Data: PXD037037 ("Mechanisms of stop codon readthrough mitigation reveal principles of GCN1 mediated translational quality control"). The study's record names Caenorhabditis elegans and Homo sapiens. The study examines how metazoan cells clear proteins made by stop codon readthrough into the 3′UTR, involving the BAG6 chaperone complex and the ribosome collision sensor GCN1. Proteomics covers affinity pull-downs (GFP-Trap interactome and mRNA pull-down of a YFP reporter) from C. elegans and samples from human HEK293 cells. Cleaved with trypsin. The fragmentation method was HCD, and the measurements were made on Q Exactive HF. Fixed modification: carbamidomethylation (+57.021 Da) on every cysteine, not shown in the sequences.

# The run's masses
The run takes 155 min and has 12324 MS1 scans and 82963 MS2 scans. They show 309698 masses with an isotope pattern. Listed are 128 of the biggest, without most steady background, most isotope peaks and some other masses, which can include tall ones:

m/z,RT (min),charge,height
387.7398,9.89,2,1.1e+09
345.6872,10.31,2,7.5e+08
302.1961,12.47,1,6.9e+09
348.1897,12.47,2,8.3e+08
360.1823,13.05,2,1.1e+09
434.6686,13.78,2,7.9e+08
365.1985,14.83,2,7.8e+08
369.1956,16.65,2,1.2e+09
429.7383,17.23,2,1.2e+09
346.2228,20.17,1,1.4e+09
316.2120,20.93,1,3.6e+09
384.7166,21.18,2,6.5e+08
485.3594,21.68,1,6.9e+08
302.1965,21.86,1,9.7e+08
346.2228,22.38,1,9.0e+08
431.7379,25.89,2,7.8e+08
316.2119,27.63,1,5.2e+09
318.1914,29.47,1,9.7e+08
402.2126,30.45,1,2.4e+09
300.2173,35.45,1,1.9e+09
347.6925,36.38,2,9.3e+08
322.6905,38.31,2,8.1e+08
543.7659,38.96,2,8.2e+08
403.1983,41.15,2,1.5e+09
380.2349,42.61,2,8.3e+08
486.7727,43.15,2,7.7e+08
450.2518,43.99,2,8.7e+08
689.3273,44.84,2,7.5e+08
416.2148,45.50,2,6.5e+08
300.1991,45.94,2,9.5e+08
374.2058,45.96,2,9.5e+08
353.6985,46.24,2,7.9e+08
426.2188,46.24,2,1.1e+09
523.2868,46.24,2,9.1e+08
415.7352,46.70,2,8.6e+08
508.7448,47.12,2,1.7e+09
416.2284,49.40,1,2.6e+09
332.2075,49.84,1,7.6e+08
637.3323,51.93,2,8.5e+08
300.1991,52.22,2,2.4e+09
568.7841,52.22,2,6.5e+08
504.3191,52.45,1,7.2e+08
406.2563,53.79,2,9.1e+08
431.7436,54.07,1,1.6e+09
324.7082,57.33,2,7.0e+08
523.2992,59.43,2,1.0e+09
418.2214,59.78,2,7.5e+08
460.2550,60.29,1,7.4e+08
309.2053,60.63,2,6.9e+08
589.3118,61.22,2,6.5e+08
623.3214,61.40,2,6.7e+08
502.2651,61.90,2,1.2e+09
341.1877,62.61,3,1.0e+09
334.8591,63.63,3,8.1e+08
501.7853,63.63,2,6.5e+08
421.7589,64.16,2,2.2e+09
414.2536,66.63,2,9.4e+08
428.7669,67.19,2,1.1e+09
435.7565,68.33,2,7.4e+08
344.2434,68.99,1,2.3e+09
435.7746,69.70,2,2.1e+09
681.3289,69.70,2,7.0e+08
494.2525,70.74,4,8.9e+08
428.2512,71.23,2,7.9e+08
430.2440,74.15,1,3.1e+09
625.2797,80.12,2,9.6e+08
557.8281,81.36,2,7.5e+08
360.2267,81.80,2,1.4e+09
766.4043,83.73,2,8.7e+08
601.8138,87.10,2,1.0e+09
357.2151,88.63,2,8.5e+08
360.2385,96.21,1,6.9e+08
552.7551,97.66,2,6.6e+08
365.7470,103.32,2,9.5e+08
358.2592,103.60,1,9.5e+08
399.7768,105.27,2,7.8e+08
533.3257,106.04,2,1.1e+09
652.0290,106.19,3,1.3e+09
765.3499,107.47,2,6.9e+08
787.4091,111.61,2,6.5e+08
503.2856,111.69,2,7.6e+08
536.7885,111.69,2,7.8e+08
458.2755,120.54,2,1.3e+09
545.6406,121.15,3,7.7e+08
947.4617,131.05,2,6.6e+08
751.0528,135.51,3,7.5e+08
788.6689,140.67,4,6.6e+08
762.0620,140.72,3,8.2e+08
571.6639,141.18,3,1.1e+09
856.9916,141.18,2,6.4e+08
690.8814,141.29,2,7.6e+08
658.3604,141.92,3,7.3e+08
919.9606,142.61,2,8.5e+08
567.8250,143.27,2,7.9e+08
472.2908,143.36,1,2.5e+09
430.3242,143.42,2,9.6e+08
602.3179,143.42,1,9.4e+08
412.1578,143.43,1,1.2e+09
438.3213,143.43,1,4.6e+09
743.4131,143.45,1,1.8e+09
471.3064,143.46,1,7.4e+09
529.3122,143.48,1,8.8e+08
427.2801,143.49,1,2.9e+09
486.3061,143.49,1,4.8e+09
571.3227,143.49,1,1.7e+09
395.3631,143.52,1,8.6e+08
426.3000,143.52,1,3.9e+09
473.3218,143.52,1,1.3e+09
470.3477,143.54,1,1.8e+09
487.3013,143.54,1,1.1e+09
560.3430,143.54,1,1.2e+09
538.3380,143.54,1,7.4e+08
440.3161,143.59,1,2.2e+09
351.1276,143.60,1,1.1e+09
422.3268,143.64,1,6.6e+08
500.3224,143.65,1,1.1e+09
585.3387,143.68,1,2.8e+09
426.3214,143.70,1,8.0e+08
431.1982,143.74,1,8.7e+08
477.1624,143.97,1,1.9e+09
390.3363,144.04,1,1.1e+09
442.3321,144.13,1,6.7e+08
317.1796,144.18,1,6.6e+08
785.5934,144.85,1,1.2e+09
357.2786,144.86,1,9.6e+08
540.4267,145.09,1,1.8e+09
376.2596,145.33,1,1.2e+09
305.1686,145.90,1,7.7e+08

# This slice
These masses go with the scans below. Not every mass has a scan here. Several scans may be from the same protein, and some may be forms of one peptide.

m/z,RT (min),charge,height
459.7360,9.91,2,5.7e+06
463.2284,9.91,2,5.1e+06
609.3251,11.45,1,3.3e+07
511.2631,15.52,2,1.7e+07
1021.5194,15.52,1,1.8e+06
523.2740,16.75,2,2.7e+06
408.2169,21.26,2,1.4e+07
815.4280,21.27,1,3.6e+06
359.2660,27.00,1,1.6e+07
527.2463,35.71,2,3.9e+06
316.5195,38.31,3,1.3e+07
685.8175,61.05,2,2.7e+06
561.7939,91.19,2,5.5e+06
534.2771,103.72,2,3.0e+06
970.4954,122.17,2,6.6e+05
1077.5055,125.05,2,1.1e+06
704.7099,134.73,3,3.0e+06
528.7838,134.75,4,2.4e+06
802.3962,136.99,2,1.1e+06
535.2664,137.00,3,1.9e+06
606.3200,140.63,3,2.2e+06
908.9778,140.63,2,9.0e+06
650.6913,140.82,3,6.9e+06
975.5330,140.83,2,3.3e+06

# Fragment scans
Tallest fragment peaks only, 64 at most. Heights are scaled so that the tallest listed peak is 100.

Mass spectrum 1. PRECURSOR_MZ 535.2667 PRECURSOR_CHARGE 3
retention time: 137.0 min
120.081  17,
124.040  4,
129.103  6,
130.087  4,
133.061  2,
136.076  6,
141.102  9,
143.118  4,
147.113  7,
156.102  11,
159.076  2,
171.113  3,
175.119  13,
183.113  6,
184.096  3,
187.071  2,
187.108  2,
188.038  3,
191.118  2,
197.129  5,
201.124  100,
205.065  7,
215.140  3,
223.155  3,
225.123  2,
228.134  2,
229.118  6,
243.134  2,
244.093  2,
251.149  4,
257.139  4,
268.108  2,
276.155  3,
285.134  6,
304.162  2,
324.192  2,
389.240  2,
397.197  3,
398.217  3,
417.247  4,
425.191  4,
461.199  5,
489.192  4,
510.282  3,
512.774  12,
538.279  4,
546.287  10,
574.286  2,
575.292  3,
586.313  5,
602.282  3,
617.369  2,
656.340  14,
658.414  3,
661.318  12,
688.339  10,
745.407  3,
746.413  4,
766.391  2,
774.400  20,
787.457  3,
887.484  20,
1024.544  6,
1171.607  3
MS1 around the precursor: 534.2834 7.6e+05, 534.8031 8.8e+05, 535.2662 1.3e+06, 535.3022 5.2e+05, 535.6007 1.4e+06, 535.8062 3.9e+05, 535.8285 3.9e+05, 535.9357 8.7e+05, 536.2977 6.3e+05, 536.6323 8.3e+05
Peak annotations: 175.119 is y1, 304.162 is y2, 417.247 is y3, 546.287 is y4, 661.318 is y5, 774.400 is y6, 887.484 is y7, 1024.544 is y8, 512.774 is y8++, 1171.607 is y9, 586.313 is y9++, 688.339 is y11++, 229.118 is b2, 656.340 is y11-CH4SO++, 766.391 is b7-CH4SO, 201.124 is a2, 143.118 is IG-CO internal, 171.113 is IG internal, 205.065 is GM[Oxidation] internal, 215.140 is EI-CO internal, 223.155 is HL-CO internal, 225.123 is EI-H2O internal, 243.134 is EI internal, 251.149 is HL internal, 257.139 is FH-CO internal, 285.134 is FH internal, 398.217 is FHL internal, 489.192 is GM[Oxidation]FH internal, 120.081 is immonium F
Sequence: DIGM[Oxidation]FHLIDEIER (secure)

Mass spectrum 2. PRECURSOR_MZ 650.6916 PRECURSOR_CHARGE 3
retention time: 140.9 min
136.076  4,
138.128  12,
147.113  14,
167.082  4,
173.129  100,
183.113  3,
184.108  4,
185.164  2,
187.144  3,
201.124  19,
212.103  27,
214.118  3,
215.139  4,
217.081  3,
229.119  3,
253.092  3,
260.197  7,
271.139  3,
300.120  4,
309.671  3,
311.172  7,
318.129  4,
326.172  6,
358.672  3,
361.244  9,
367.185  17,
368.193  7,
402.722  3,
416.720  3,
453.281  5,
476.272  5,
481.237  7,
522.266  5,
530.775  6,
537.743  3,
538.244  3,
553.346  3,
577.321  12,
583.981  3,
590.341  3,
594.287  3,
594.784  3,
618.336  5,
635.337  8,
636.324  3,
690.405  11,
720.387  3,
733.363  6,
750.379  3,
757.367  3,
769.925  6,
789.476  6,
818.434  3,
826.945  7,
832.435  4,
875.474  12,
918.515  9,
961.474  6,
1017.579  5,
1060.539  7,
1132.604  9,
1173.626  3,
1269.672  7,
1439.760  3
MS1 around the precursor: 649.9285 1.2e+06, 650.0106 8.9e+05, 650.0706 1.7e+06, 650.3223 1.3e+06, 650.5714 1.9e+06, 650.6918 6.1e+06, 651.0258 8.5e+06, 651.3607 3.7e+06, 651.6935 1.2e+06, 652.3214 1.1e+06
Peak annotations: 147.113 is y1, 260.197 is y2, 361.244 is y3, 476.272 is y4, 577.321 is y5, 690.405 is y6, 789.476 is y7, 918.515 is y8, 1017.579 is y9, 1132.604 is y10, 1269.672 is y11, 635.337 is y11++, 1439.760 is y13, 720.387 is y13++, 769.925 is y14++, 826.945 is y15++, 875.474 is y16++, 583.981 is y16+++, 201.124 is b2, 818.434 is y15-NH3++, 183.113 is b2-H2O, 173.129 is a2, 184.108 is PN-CO internal, 187.144 is IT-CO internal, 212.103 is PN internal, 214.118 is NV internal, 215.139 is IT internal, 217.081 is TD internal, 229.119 is VE internal, 253.092 is HD internal, 271.139 is NVG internal, 300.120 is TDT-H2O internal, 311.172 is VPN internal, 318.129 is TDT internal, 368.193 is PNVG internal, 618.336 is PNVGLH internal
Sequence: TVPNVGLHDVEVITDTLK (secure)

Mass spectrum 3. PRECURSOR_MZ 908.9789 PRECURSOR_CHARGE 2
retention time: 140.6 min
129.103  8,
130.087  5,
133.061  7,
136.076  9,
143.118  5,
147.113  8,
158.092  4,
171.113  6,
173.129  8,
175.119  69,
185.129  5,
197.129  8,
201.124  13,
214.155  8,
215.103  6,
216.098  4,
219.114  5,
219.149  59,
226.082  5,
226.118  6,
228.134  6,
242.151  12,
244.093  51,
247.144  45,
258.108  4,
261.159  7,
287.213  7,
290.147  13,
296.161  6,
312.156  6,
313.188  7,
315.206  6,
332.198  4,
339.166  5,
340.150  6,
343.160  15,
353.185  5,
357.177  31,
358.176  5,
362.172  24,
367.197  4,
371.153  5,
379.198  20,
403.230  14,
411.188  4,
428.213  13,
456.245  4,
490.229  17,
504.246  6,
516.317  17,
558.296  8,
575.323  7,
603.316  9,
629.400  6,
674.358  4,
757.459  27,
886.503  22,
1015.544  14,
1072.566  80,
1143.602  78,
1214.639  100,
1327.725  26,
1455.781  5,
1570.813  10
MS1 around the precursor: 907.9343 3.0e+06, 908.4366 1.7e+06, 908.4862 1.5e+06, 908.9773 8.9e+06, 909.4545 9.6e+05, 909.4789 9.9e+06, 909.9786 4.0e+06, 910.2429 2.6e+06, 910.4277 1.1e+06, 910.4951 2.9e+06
Peak annotations: 175.119 is y1, 290.147 is y2, 403.230 is y3, 516.317 is y4, 629.400 is y5, 757.459 is y7, 886.503 is y8, 1015.544 is y9, 1072.566 is y10, 1143.602 is y11, 1214.639 is y12, 1327.725 is y13, 1455.781 is y14, 1570.813 is y15, 247.144 is b2, 362.172 is b3, 490.229 is b4, 603.316 is b5, 674.358 is b6, 158.092 is y1-NH3, 219.149 is a2, 575.323 is a5, 185.129 is LA internal, 214.155 is QL-CO internal, 215.103 is VD internal, 216.098 is DQ-CO internal, 242.151 is QL internal, 244.093 is DQ internal, 258.108 is AGE internal, 313.188 is QLA internal, 343.160 is VDQ internal, 357.177 is DQL internal, 428.213 is DQLA internal, 456.245 is VDQL internal
Sequence: FVDQLAAGEEGAILLDR (secure)

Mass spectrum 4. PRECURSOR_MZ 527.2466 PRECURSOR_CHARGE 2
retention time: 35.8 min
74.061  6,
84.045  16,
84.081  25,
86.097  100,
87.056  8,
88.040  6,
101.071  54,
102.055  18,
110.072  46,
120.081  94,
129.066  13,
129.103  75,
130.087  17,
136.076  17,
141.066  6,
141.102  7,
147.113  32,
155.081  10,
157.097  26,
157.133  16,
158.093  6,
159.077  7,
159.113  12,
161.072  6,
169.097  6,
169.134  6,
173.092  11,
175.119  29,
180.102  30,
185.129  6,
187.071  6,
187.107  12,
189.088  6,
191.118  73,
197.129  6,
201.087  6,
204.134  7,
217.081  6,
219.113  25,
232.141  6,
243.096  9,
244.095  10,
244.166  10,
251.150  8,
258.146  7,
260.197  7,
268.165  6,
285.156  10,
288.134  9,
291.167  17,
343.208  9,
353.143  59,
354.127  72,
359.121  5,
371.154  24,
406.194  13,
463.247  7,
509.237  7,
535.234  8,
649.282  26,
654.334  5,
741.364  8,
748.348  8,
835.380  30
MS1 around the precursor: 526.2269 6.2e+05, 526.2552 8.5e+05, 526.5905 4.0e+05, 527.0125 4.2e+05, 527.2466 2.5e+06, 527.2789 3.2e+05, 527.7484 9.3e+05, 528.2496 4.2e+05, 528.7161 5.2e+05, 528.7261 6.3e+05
Peak annotations: 147.113 is y1, 204.134 is y2, 291.167 is y3, 406.194 is y4, 535.234 is y5, 649.282 is y6, 748.348 is y7, 835.380 is y8, 219.113 is b2, 129.103 is y1-H2O, 130.087 is y1-NH3, 187.107 is y2-NH3, 288.134 is b3-H2O, 191.118 is a2, 359.121 is NED internal, 84.045 is immonium E-H2O, 84.081 is immonium K-NH3, 87.056 is immonium N, 88.040 is immonium D, 102.055 is immonium E, 120.081 is immonium F
Sequence: AFSVNEDSGK (secure)

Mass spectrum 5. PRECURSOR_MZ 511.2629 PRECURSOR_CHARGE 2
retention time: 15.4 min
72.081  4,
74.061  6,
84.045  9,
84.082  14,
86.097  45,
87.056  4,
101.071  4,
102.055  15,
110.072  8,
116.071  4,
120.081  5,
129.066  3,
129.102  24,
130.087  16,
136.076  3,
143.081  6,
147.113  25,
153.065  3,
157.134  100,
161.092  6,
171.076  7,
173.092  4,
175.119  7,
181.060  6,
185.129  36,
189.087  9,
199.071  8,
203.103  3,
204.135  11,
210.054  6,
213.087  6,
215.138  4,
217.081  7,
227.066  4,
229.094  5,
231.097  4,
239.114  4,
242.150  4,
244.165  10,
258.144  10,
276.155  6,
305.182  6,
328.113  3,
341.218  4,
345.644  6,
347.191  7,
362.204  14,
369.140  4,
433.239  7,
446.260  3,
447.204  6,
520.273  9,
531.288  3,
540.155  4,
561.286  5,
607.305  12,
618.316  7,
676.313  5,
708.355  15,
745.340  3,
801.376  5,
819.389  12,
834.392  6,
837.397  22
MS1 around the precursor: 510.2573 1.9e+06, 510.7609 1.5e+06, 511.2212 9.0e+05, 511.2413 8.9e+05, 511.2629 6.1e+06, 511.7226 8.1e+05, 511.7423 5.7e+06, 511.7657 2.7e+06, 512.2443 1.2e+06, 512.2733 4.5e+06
Peak annotations: 147.113 is y1, 204.135 is y2, 305.182 is y3, 362.204 is y4, 433.239 is y5, 520.273 is y6, 607.305 is y7, 708.355 is y8, 837.397 is y9, 185.129 is b2, 129.102 is y1-H2O, 130.087 is y1-NH3, 819.389 is y9-H2O, 157.134 is a2, 101.071 is AG-CO internal, 129.066 is AG internal, 161.092 is TS-CO internal, 171.076 is TS-H2O internal, 189.087 is TS internal, 203.103 is ET-CO internal, 213.087 is ET-H2O internal, 231.097 is ET internal, 74.061 is immonium T, 84.045 is immonium E-H2O, 84.082 is immonium K-NH3, 86.097 is immonium L/I, 102.055 is immonium E
Sequence: AIETSSAGTGK (secure)
Likely interfering peptide: EDTDDVAEK (2+, m/z 511.22): 276.155 is y2, 347.191 is y3, 446.260 is y4, 561.286 is y5, 676.313 is y6

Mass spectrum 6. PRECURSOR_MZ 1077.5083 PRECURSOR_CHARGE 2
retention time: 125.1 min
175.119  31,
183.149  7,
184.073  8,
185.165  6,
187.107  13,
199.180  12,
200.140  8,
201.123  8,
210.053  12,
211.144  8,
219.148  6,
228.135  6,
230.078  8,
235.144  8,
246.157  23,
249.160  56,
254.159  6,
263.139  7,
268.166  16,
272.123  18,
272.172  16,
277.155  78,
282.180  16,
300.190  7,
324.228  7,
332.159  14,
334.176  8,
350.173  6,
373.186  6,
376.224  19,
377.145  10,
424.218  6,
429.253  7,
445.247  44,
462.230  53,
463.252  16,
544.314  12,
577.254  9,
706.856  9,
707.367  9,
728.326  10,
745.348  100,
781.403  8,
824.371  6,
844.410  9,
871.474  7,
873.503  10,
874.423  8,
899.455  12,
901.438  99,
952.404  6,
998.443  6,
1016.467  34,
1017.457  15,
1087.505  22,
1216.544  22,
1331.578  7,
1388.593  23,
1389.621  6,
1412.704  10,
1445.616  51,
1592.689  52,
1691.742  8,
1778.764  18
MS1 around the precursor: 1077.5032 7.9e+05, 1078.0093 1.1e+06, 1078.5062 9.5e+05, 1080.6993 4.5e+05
Peak annotations: 175.119 is y1, 246.157 is y2, 462.230 is y4, 577.254 is y5, 745.348 is y7, 844.410 is y8, 901.438 is y9, 1016.467 is y10, 1087.505 is y11, 1216.544 is y12, 1331.578 is y13, 1388.593 is y14, 1445.616 is y15, 1592.689 is y16, 1691.742 is y17, 277.155 is b2, 376.224 is b3, 463.252 is b4, 728.326 is y7-NH3, 445.247 is b4-H2O, 544.314 is b5-H2O, 249.160 is a2, 187.107 is VS internal, 230.078 is GGD internal, 235.144 is YV-CO internal, 263.139 is YV internal, 268.166 is VPA internal, 272.123 is N[Deamidated]GV internal, 332.159 is YVS-H2O internal, 334.176 is SVF internal, 350.173 is YVS internal, 377.145 is FGGD internal
Sequence: LYVSVFGGDEAN[Deamidated]GVPADSEAR (secure)

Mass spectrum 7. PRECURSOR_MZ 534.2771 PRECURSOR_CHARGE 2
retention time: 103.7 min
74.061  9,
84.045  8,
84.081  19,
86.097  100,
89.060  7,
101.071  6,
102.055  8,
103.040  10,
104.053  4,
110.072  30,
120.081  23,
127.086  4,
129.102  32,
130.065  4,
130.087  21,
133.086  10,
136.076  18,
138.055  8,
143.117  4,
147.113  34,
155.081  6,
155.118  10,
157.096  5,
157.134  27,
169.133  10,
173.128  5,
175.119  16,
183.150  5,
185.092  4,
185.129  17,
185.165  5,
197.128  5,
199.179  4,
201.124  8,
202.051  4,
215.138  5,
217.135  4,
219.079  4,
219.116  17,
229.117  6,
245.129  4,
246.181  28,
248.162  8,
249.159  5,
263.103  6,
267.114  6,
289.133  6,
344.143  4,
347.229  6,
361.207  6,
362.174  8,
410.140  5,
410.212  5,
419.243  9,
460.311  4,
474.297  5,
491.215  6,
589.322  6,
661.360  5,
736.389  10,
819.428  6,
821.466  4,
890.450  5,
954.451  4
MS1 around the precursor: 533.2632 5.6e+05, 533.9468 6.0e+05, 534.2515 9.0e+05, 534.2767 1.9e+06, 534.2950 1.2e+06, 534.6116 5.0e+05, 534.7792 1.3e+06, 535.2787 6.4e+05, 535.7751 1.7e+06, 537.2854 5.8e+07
Peak annotations: 147.113 is y1, 246.181 is y2, 361.207 is y3, 474.297 is y4, 589.322 is y5, 736.389 is y6, 954.451 is y8, 185.129 is b2, 129.102 is y1-H2O, 130.087 is y1-NH3, 819.428 is y7-CH4SO, 157.134 is a2, 201.124 is DI-CO internal, 219.079 is AM[Oxidation] internal, 229.117 is DI internal, 263.103 is FD internal, 344.143 is DID internal, 410.140 is M[Oxidation]FD internal, 491.215 is FDID internal, 84.081 is immonium K-NH3, 86.097 is immonium L/I, 104.053 is immonium M, 120.081 is immonium F
Sequence: LAM[Oxidation]FDIDVK (secure)

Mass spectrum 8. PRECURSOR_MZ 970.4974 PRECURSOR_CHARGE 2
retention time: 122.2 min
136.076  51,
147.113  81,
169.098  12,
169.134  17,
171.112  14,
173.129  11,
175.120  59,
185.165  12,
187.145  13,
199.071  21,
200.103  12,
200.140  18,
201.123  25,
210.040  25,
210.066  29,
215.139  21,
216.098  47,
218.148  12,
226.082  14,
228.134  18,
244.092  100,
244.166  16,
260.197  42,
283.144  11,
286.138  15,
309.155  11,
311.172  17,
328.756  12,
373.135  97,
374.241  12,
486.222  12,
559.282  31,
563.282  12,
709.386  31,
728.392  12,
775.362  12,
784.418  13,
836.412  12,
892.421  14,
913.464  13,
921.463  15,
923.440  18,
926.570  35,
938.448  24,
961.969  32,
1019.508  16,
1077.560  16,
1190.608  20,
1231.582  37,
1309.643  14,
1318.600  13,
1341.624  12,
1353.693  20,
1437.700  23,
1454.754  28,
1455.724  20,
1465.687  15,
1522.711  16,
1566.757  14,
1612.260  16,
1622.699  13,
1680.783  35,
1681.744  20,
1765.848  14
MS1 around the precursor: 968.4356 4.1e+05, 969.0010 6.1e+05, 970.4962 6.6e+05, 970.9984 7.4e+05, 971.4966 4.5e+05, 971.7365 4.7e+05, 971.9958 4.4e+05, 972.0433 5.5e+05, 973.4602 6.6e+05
Peak annotations: 147.113 is y1, 260.197 is y2, 374.241 is y3, 709.386 is y6, 921.463 is y8, 1077.560 is y9, 1353.693 is y11, 1454.754 is y12, 784.418 is y13++, 913.464 is y15++, 244.092 is b2, 373.135 is b3, 486.222 is b4, 1019.508 is b8, 1231.582 is b10, 1465.687 is b12, 1566.757 is b13, 1680.783 is b14, 226.082 is b2-H2O, 775.362 is b13-NH3++, 216.098 is a2, 1437.700 is a12, 961.969 is parent-NH3++, 187.145 is LT-CO internal, 200.140 is NL-CO internal, 215.139 is LT internal, 228.134 is NL internal, 136.076 is immonium Y
Sequence: NEELTYLRPDSFTNLK (secure)

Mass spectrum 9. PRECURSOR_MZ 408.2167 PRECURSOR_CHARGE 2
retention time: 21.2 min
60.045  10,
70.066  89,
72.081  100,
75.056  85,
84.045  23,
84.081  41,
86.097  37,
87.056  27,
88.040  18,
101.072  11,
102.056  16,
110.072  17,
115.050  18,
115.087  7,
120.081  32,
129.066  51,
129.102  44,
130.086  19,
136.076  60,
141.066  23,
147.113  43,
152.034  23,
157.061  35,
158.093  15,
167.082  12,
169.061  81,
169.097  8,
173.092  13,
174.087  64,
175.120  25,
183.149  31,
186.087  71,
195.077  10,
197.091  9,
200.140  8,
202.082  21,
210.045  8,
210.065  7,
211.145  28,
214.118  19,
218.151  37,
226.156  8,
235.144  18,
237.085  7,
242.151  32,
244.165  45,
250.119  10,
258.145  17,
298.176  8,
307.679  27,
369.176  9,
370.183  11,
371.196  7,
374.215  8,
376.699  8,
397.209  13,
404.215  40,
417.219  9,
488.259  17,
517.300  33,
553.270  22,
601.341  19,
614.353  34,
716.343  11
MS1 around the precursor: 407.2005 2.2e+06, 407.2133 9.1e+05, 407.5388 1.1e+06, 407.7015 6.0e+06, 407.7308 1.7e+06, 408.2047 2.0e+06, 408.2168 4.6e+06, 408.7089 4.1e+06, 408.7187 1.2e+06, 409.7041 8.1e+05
Peak annotations: 147.113 is y1, 218.151 is y2, 404.215 is y4, 517.300 is y5, 614.353 is y6, 307.679 is y6++, 202.082 is b2, 129.102 is y1-H2O, 130.086 is y1-NH3, 200.140 is y2-H2O, 87.056 is a1, 174.087 is a2, 298.176 is SPL internal, 371.196 is LGEA internal, 397.209 is PLGE internal, 60.045 is immonium S, 70.066 is immonium P, 84.045 is immonium E-H2O, 84.081 is immonium K-NH3, 86.097 is immonium L/I, 102.056 is immonium E
Sequence: NSPLGEAK (probable)

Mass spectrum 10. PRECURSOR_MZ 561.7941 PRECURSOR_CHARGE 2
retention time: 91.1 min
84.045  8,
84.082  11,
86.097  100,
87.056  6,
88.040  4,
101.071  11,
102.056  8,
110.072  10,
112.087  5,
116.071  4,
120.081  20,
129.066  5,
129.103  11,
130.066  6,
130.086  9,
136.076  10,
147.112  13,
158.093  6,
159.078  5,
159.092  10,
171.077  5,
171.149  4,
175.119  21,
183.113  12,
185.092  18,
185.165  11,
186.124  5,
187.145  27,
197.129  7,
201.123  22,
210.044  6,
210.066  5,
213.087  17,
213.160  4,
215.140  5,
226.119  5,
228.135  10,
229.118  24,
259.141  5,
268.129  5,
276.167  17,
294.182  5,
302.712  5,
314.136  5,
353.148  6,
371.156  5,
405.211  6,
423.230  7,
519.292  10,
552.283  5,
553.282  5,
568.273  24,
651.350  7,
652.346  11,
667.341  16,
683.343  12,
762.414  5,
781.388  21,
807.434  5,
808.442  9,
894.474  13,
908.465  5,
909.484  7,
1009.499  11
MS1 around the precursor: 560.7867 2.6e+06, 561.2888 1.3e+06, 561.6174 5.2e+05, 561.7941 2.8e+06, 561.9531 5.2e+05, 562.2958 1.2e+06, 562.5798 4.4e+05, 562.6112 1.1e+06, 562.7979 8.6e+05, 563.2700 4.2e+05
Peak annotations: 175.119 is y1, 276.167 is y2, 405.211 is y3, 568.273 is y4, 667.341 is y5, 781.388 is y6, 894.474 is y7, 1009.499 is y8, 229.118 is b2, 158.093 is y1-NH3, 259.141 is y2-NH3, 201.123 is a2, 553.282 is parent-NH3++, 228.135 is LN internal, 84.045 is immonium E-H2O, 86.097 is immonium L/I, 87.056 is immonium N, 88.040 is immonium D, 102.056 is immonium E, 112.087 is immonium R-NH3, 136.076 is immonium Y
Sequence: LDLNVYETR (secure)

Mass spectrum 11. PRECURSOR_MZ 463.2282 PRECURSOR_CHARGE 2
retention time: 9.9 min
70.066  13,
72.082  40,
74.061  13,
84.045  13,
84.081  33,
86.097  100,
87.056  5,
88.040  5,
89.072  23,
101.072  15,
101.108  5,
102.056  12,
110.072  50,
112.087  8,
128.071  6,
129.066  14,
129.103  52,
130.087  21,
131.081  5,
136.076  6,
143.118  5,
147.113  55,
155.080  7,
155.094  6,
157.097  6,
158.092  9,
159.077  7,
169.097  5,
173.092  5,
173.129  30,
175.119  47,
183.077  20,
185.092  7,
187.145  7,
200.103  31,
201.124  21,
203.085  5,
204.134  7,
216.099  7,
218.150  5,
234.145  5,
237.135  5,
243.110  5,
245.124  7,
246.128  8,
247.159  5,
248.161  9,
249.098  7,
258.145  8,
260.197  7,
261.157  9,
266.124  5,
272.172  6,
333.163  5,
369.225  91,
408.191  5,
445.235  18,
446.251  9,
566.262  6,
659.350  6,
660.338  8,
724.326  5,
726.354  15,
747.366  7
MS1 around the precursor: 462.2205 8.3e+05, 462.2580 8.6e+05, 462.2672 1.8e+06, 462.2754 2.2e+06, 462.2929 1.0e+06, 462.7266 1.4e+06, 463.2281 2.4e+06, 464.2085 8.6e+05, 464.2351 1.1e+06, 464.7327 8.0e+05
Peak annotations: 175.119 is y1, 272.172 is y2, 369.225 is y3, 726.354 is y6, 200.103 is b2, 158.092 is y1-NH3, 183.077 is b2-NH3, 70.066 is immonium P, 84.045 is immonium Q-NH3, 87.056 is immonium N, 88.040 is immonium D, 101.072 is immonium Q, 112.087 is immonium R-NH3
Sequence: AQNQDPPR (probable)

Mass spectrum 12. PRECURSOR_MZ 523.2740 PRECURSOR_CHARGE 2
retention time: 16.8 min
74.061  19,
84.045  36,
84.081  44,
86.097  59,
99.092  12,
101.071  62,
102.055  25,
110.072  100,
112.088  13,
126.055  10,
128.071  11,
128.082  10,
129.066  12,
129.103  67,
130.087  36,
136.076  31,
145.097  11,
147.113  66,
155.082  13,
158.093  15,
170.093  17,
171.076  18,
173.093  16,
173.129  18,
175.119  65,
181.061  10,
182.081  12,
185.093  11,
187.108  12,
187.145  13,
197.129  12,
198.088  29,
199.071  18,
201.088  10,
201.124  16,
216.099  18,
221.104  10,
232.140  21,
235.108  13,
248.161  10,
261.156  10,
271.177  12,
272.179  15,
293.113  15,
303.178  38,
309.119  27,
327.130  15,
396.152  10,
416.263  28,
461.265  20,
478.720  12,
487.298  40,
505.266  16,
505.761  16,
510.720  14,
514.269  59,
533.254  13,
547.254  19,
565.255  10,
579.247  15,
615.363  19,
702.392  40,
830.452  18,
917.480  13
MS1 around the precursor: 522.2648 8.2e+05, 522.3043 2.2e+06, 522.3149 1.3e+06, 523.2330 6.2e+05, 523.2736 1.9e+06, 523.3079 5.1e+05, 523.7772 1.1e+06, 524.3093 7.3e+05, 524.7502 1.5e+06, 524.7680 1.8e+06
Peak annotations: 175.119 is y1, 232.140 is y2, 303.178 is y3, 416.263 is y4, 487.298 is y5, 615.363 is y6, 702.392 is y7, 830.452 is y8, 917.480 is y9, 216.099 is b2, 158.093 is y1-NH3, 198.088 is b2-H2O, 199.071 is b2-NH3, 327.130 is b3-NH3, 101.071 is a1, 514.269 is parent-H2O++, 84.045 is immonium Q-NH3, 86.097 is immonium L/I, 112.088 is immonium R-NH3
Sequence: QSQSQAIAGR (secure)

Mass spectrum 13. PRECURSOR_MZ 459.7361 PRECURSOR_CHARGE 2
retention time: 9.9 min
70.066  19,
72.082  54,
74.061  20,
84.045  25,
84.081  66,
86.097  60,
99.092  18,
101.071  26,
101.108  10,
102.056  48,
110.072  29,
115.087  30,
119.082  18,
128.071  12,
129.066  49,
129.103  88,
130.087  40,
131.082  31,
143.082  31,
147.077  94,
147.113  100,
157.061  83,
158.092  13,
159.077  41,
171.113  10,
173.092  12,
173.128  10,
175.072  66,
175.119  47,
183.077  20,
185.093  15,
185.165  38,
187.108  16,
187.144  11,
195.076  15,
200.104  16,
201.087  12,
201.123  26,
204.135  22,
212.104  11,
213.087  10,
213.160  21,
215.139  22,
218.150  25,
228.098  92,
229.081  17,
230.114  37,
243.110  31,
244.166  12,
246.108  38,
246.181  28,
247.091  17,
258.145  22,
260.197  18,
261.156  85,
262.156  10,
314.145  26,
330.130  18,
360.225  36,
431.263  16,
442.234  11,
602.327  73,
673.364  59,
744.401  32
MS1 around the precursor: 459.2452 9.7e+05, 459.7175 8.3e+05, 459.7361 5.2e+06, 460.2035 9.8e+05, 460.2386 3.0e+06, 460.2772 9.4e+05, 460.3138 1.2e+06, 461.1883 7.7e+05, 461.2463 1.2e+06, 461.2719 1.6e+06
Peak annotations: 147.113 is y1, 204.135 is y2, 261.156 is y3, 360.225 is y4, 431.263 is y5, 602.327 is y7, 673.364 is y8, 744.401 is y9, 175.072 is b2, 246.108 is b3, 129.103 is y1-H2O, 130.087 is y1-NH3, 187.108 is y2-NH3, 157.061 is b2-H2O, 228.098 is b3-H2O, 147.077 is a2, 101.071 is AG-CO internal, 115.087 is AA-CO internal, 129.066 is AG internal, 131.082 is SA-CO internal, 143.082 is AA internal, 159.077 is SA internal, 171.113 is AV internal, 200.104 is AAG internal, 212.104 is SAA-H2O internal, 230.114 is SAA internal, 243.110 is AGN internal, 314.145 is AAGN internal, 72.082 is immonium V, 84.081 is immonium K-NH3, 101.108 is immonium K
Sequence: SSAAGNAVGGK (secure)

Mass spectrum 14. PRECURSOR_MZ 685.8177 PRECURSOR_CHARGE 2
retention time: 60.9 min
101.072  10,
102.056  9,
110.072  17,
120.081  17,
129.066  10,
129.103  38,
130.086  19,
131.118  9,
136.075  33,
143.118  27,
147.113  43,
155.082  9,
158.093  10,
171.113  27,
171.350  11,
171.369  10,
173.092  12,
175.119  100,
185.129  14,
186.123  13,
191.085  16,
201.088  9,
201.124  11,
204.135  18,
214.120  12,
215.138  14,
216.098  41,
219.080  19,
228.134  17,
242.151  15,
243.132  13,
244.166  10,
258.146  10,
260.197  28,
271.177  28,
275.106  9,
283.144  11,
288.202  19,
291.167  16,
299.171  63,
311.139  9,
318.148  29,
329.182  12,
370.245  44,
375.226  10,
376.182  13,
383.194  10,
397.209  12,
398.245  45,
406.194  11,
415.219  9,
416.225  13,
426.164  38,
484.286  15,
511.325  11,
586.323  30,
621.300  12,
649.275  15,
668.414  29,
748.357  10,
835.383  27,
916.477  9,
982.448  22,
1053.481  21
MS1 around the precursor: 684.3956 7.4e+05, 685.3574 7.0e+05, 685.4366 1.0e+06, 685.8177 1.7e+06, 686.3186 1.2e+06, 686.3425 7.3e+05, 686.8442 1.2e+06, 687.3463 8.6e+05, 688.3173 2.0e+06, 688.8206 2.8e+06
Relative to scan 4, the neutral mass is about 317.14 Da heavier. Recurring here: scan 4's y1, y2, y3, y4, y6, y7 and y8.
Peak annotations: 147.113 is y1, 204.135 is y2, 291.167 is y3, 406.194 is y4, 649.275 is y6, 748.357 is y7, 835.383 is y8, 982.448 is y9, 1053.481 is y10, 171.113 is b2, 318.148 is b3, 129.103 is y1-H2O, 130.086 is y1-NH3, 186.123 is y2-H2O, 143.118 is a2, 102.056 is immonium E, 120.081 is immonium F
Sequence: AVM[Oxidation]AFSVNEDSGK (secure)

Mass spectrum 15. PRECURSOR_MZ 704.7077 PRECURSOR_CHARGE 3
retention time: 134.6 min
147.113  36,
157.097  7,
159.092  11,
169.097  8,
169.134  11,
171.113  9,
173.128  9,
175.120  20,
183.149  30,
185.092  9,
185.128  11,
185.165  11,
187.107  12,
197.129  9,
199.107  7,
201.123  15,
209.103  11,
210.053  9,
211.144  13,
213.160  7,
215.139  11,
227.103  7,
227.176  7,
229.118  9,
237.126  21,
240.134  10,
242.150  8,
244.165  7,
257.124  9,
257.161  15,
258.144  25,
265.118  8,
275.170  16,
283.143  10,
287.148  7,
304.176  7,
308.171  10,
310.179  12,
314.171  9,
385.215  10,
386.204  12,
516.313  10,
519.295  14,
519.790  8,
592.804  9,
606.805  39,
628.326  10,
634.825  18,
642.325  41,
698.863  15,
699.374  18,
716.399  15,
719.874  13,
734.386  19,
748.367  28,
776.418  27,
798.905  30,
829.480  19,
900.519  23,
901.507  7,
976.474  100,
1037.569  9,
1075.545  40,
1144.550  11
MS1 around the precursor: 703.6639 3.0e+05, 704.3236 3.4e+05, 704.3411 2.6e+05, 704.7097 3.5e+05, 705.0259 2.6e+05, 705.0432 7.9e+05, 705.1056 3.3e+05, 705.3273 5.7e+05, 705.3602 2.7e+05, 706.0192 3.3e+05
Peak annotations: 147.113 is y1, 275.170 is y2, 516.313 is y4, 716.399 is y6, 829.480 is y7, 900.519 is y8, 1037.569 is y9, 519.295 is y9++, 304.176 is b2, 748.367 is b6, 976.474 is b8, 1075.545 is b9, 606.805 is b10++, 642.325 is b11++, 698.863 is b12++, 734.386 is b13++, 798.905 is b14++, 257.161 is y2-H2O, 258.144 is y2-NH3, 386.204 is y3-NH3, 628.326 is y5-NH3, 314.171 is y5-H2O++, 699.374 is y6-NH3, 287.148 is b2-NH3, 308.171 is b5-H2O++, 185.128 is AL internal, 197.129 is TL-H2O internal, 201.123 is LD-CO internal, 209.103 is HA internal, 215.139 is TL internal, 229.118 is LD internal, 242.150 is LQ internal, 257.124 is QQ internal
Sequence: FRDTLDLDVHALAELQQK (secure)

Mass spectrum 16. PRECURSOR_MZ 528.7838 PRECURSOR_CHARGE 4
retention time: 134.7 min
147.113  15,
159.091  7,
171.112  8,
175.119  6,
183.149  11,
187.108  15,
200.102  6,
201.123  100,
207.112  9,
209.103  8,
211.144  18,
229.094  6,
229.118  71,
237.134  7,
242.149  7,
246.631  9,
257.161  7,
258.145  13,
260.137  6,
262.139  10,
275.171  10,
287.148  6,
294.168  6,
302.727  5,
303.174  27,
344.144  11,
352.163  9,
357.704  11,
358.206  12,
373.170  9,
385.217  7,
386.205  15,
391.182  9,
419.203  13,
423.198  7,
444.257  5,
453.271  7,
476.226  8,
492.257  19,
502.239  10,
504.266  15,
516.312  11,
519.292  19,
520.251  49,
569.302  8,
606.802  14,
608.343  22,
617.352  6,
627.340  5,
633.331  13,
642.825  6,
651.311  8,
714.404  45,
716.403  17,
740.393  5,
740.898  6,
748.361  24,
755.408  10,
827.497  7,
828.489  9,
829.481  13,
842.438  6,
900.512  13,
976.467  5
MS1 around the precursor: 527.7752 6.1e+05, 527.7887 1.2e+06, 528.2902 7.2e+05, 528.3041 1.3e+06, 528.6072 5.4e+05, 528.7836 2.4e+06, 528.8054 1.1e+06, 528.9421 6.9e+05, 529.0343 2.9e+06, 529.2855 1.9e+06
Same neutral mass as scan 15, in a different charge state and at about the same time. The peaks in common include scan 15's b8, b10++, y1, y2, y4, y7, y8 and y9++.
Peak annotations: 147.113 is y1, 275.171 is y2, 516.312 is y4, 829.481 is y7, 900.512 is y8, 519.292 is y9++, 740.393 is y13++, 419.203 is b3, 520.251 is b4, 633.331 is b5, 748.361 is b6, 976.467 is b8, 606.802 is b10++, 257.161 is y2-H2O, 258.145 is y2-NH3, 385.217 is y3-H2O, 386.205 is y3-NH3, 627.340 is y5-H2O, 287.148 is b2-NH3, 502.239 is b4-H2O, 492.257 is a4, 344.144 is DLD internal, 352.163 is DVH internal, 423.198 is DVHA internal, 740.898 is y13++ isotope
Sequence: FRDTLDLDVHALAELQQK (secure)
Likely interfering peptide: DLLPLIEDK (2+, m/z 528.30): 229.118 is b2, 262.139 is y2, 391.182 is y3, 504.266 is y4, 617.352 is y5, 714.404 is y6

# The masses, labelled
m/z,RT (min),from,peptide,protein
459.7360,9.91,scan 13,SSAAGNAVGGK,cyk-4
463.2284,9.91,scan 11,AQNQDPPR,cyk-4
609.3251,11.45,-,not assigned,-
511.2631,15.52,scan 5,AIETSSAGTGK,aars-2
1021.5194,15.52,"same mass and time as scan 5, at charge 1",AIETSSAGTGK,aars-2
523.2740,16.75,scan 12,QSQSQAIAGR,cyk-4
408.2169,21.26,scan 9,NSPLGEAK,aars-2
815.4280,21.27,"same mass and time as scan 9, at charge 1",NSPLGEAK,aars-2
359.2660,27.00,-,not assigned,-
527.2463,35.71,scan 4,AFSVNEDSGK,aars-2
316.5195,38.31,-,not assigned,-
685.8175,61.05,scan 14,AVM[Oxidation]AFSVNEDSGK,aars-2
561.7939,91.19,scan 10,LDLNVYETR,cyk-4
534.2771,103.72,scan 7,LAM[Oxidation]FDIDVK,cyk-4
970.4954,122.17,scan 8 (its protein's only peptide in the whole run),NEELTYLRPDSFTNLK,mmab-1 (rests on one peptide)
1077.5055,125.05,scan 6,LYVSVFGGDEAN[Deamidated]GVPADSEAR,aars-2
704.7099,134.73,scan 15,FRDTLDLDVHALAELQQK,aars-2
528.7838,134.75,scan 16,FRDTLDLDVHALAELQQK,aars-2
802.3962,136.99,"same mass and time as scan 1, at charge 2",DIGM[Oxidation]FHLIDEIER,cyk-4
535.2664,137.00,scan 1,DIGM[Oxidation]FHLIDEIER,cyk-4
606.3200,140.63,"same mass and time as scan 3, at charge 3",FVDQLAAGEEGAILLDR,aars-2
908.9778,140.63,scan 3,FVDQLAAGEEGAILLDR,aars-2
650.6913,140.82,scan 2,TVPNVGLHDVEVITDTLK,cyk-4
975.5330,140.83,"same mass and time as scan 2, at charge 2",TVPNVGLHDVEVITDTLK,cyk-4

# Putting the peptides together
- Scans 1, 2, 7, 10, 11, 12 and 13: 7 peptides of Rac GTPase-activating protein 1 (cyk-4, Q9XUS9). These scans cover residues 34-46, 79-87, 105-113, 196-206, 275-282, 478-495 and 586-595 of its 681 residues.
- Scans 3, 4, 5, 6, 9, 14, 15 and 16: 7 peptides of Alanine--tRNA ligase, cytoplasmic (aars-2, O01541). These scans cover residues 133-153, 449-477, 519-535, 671-678 and 890-902 of its 968 residues.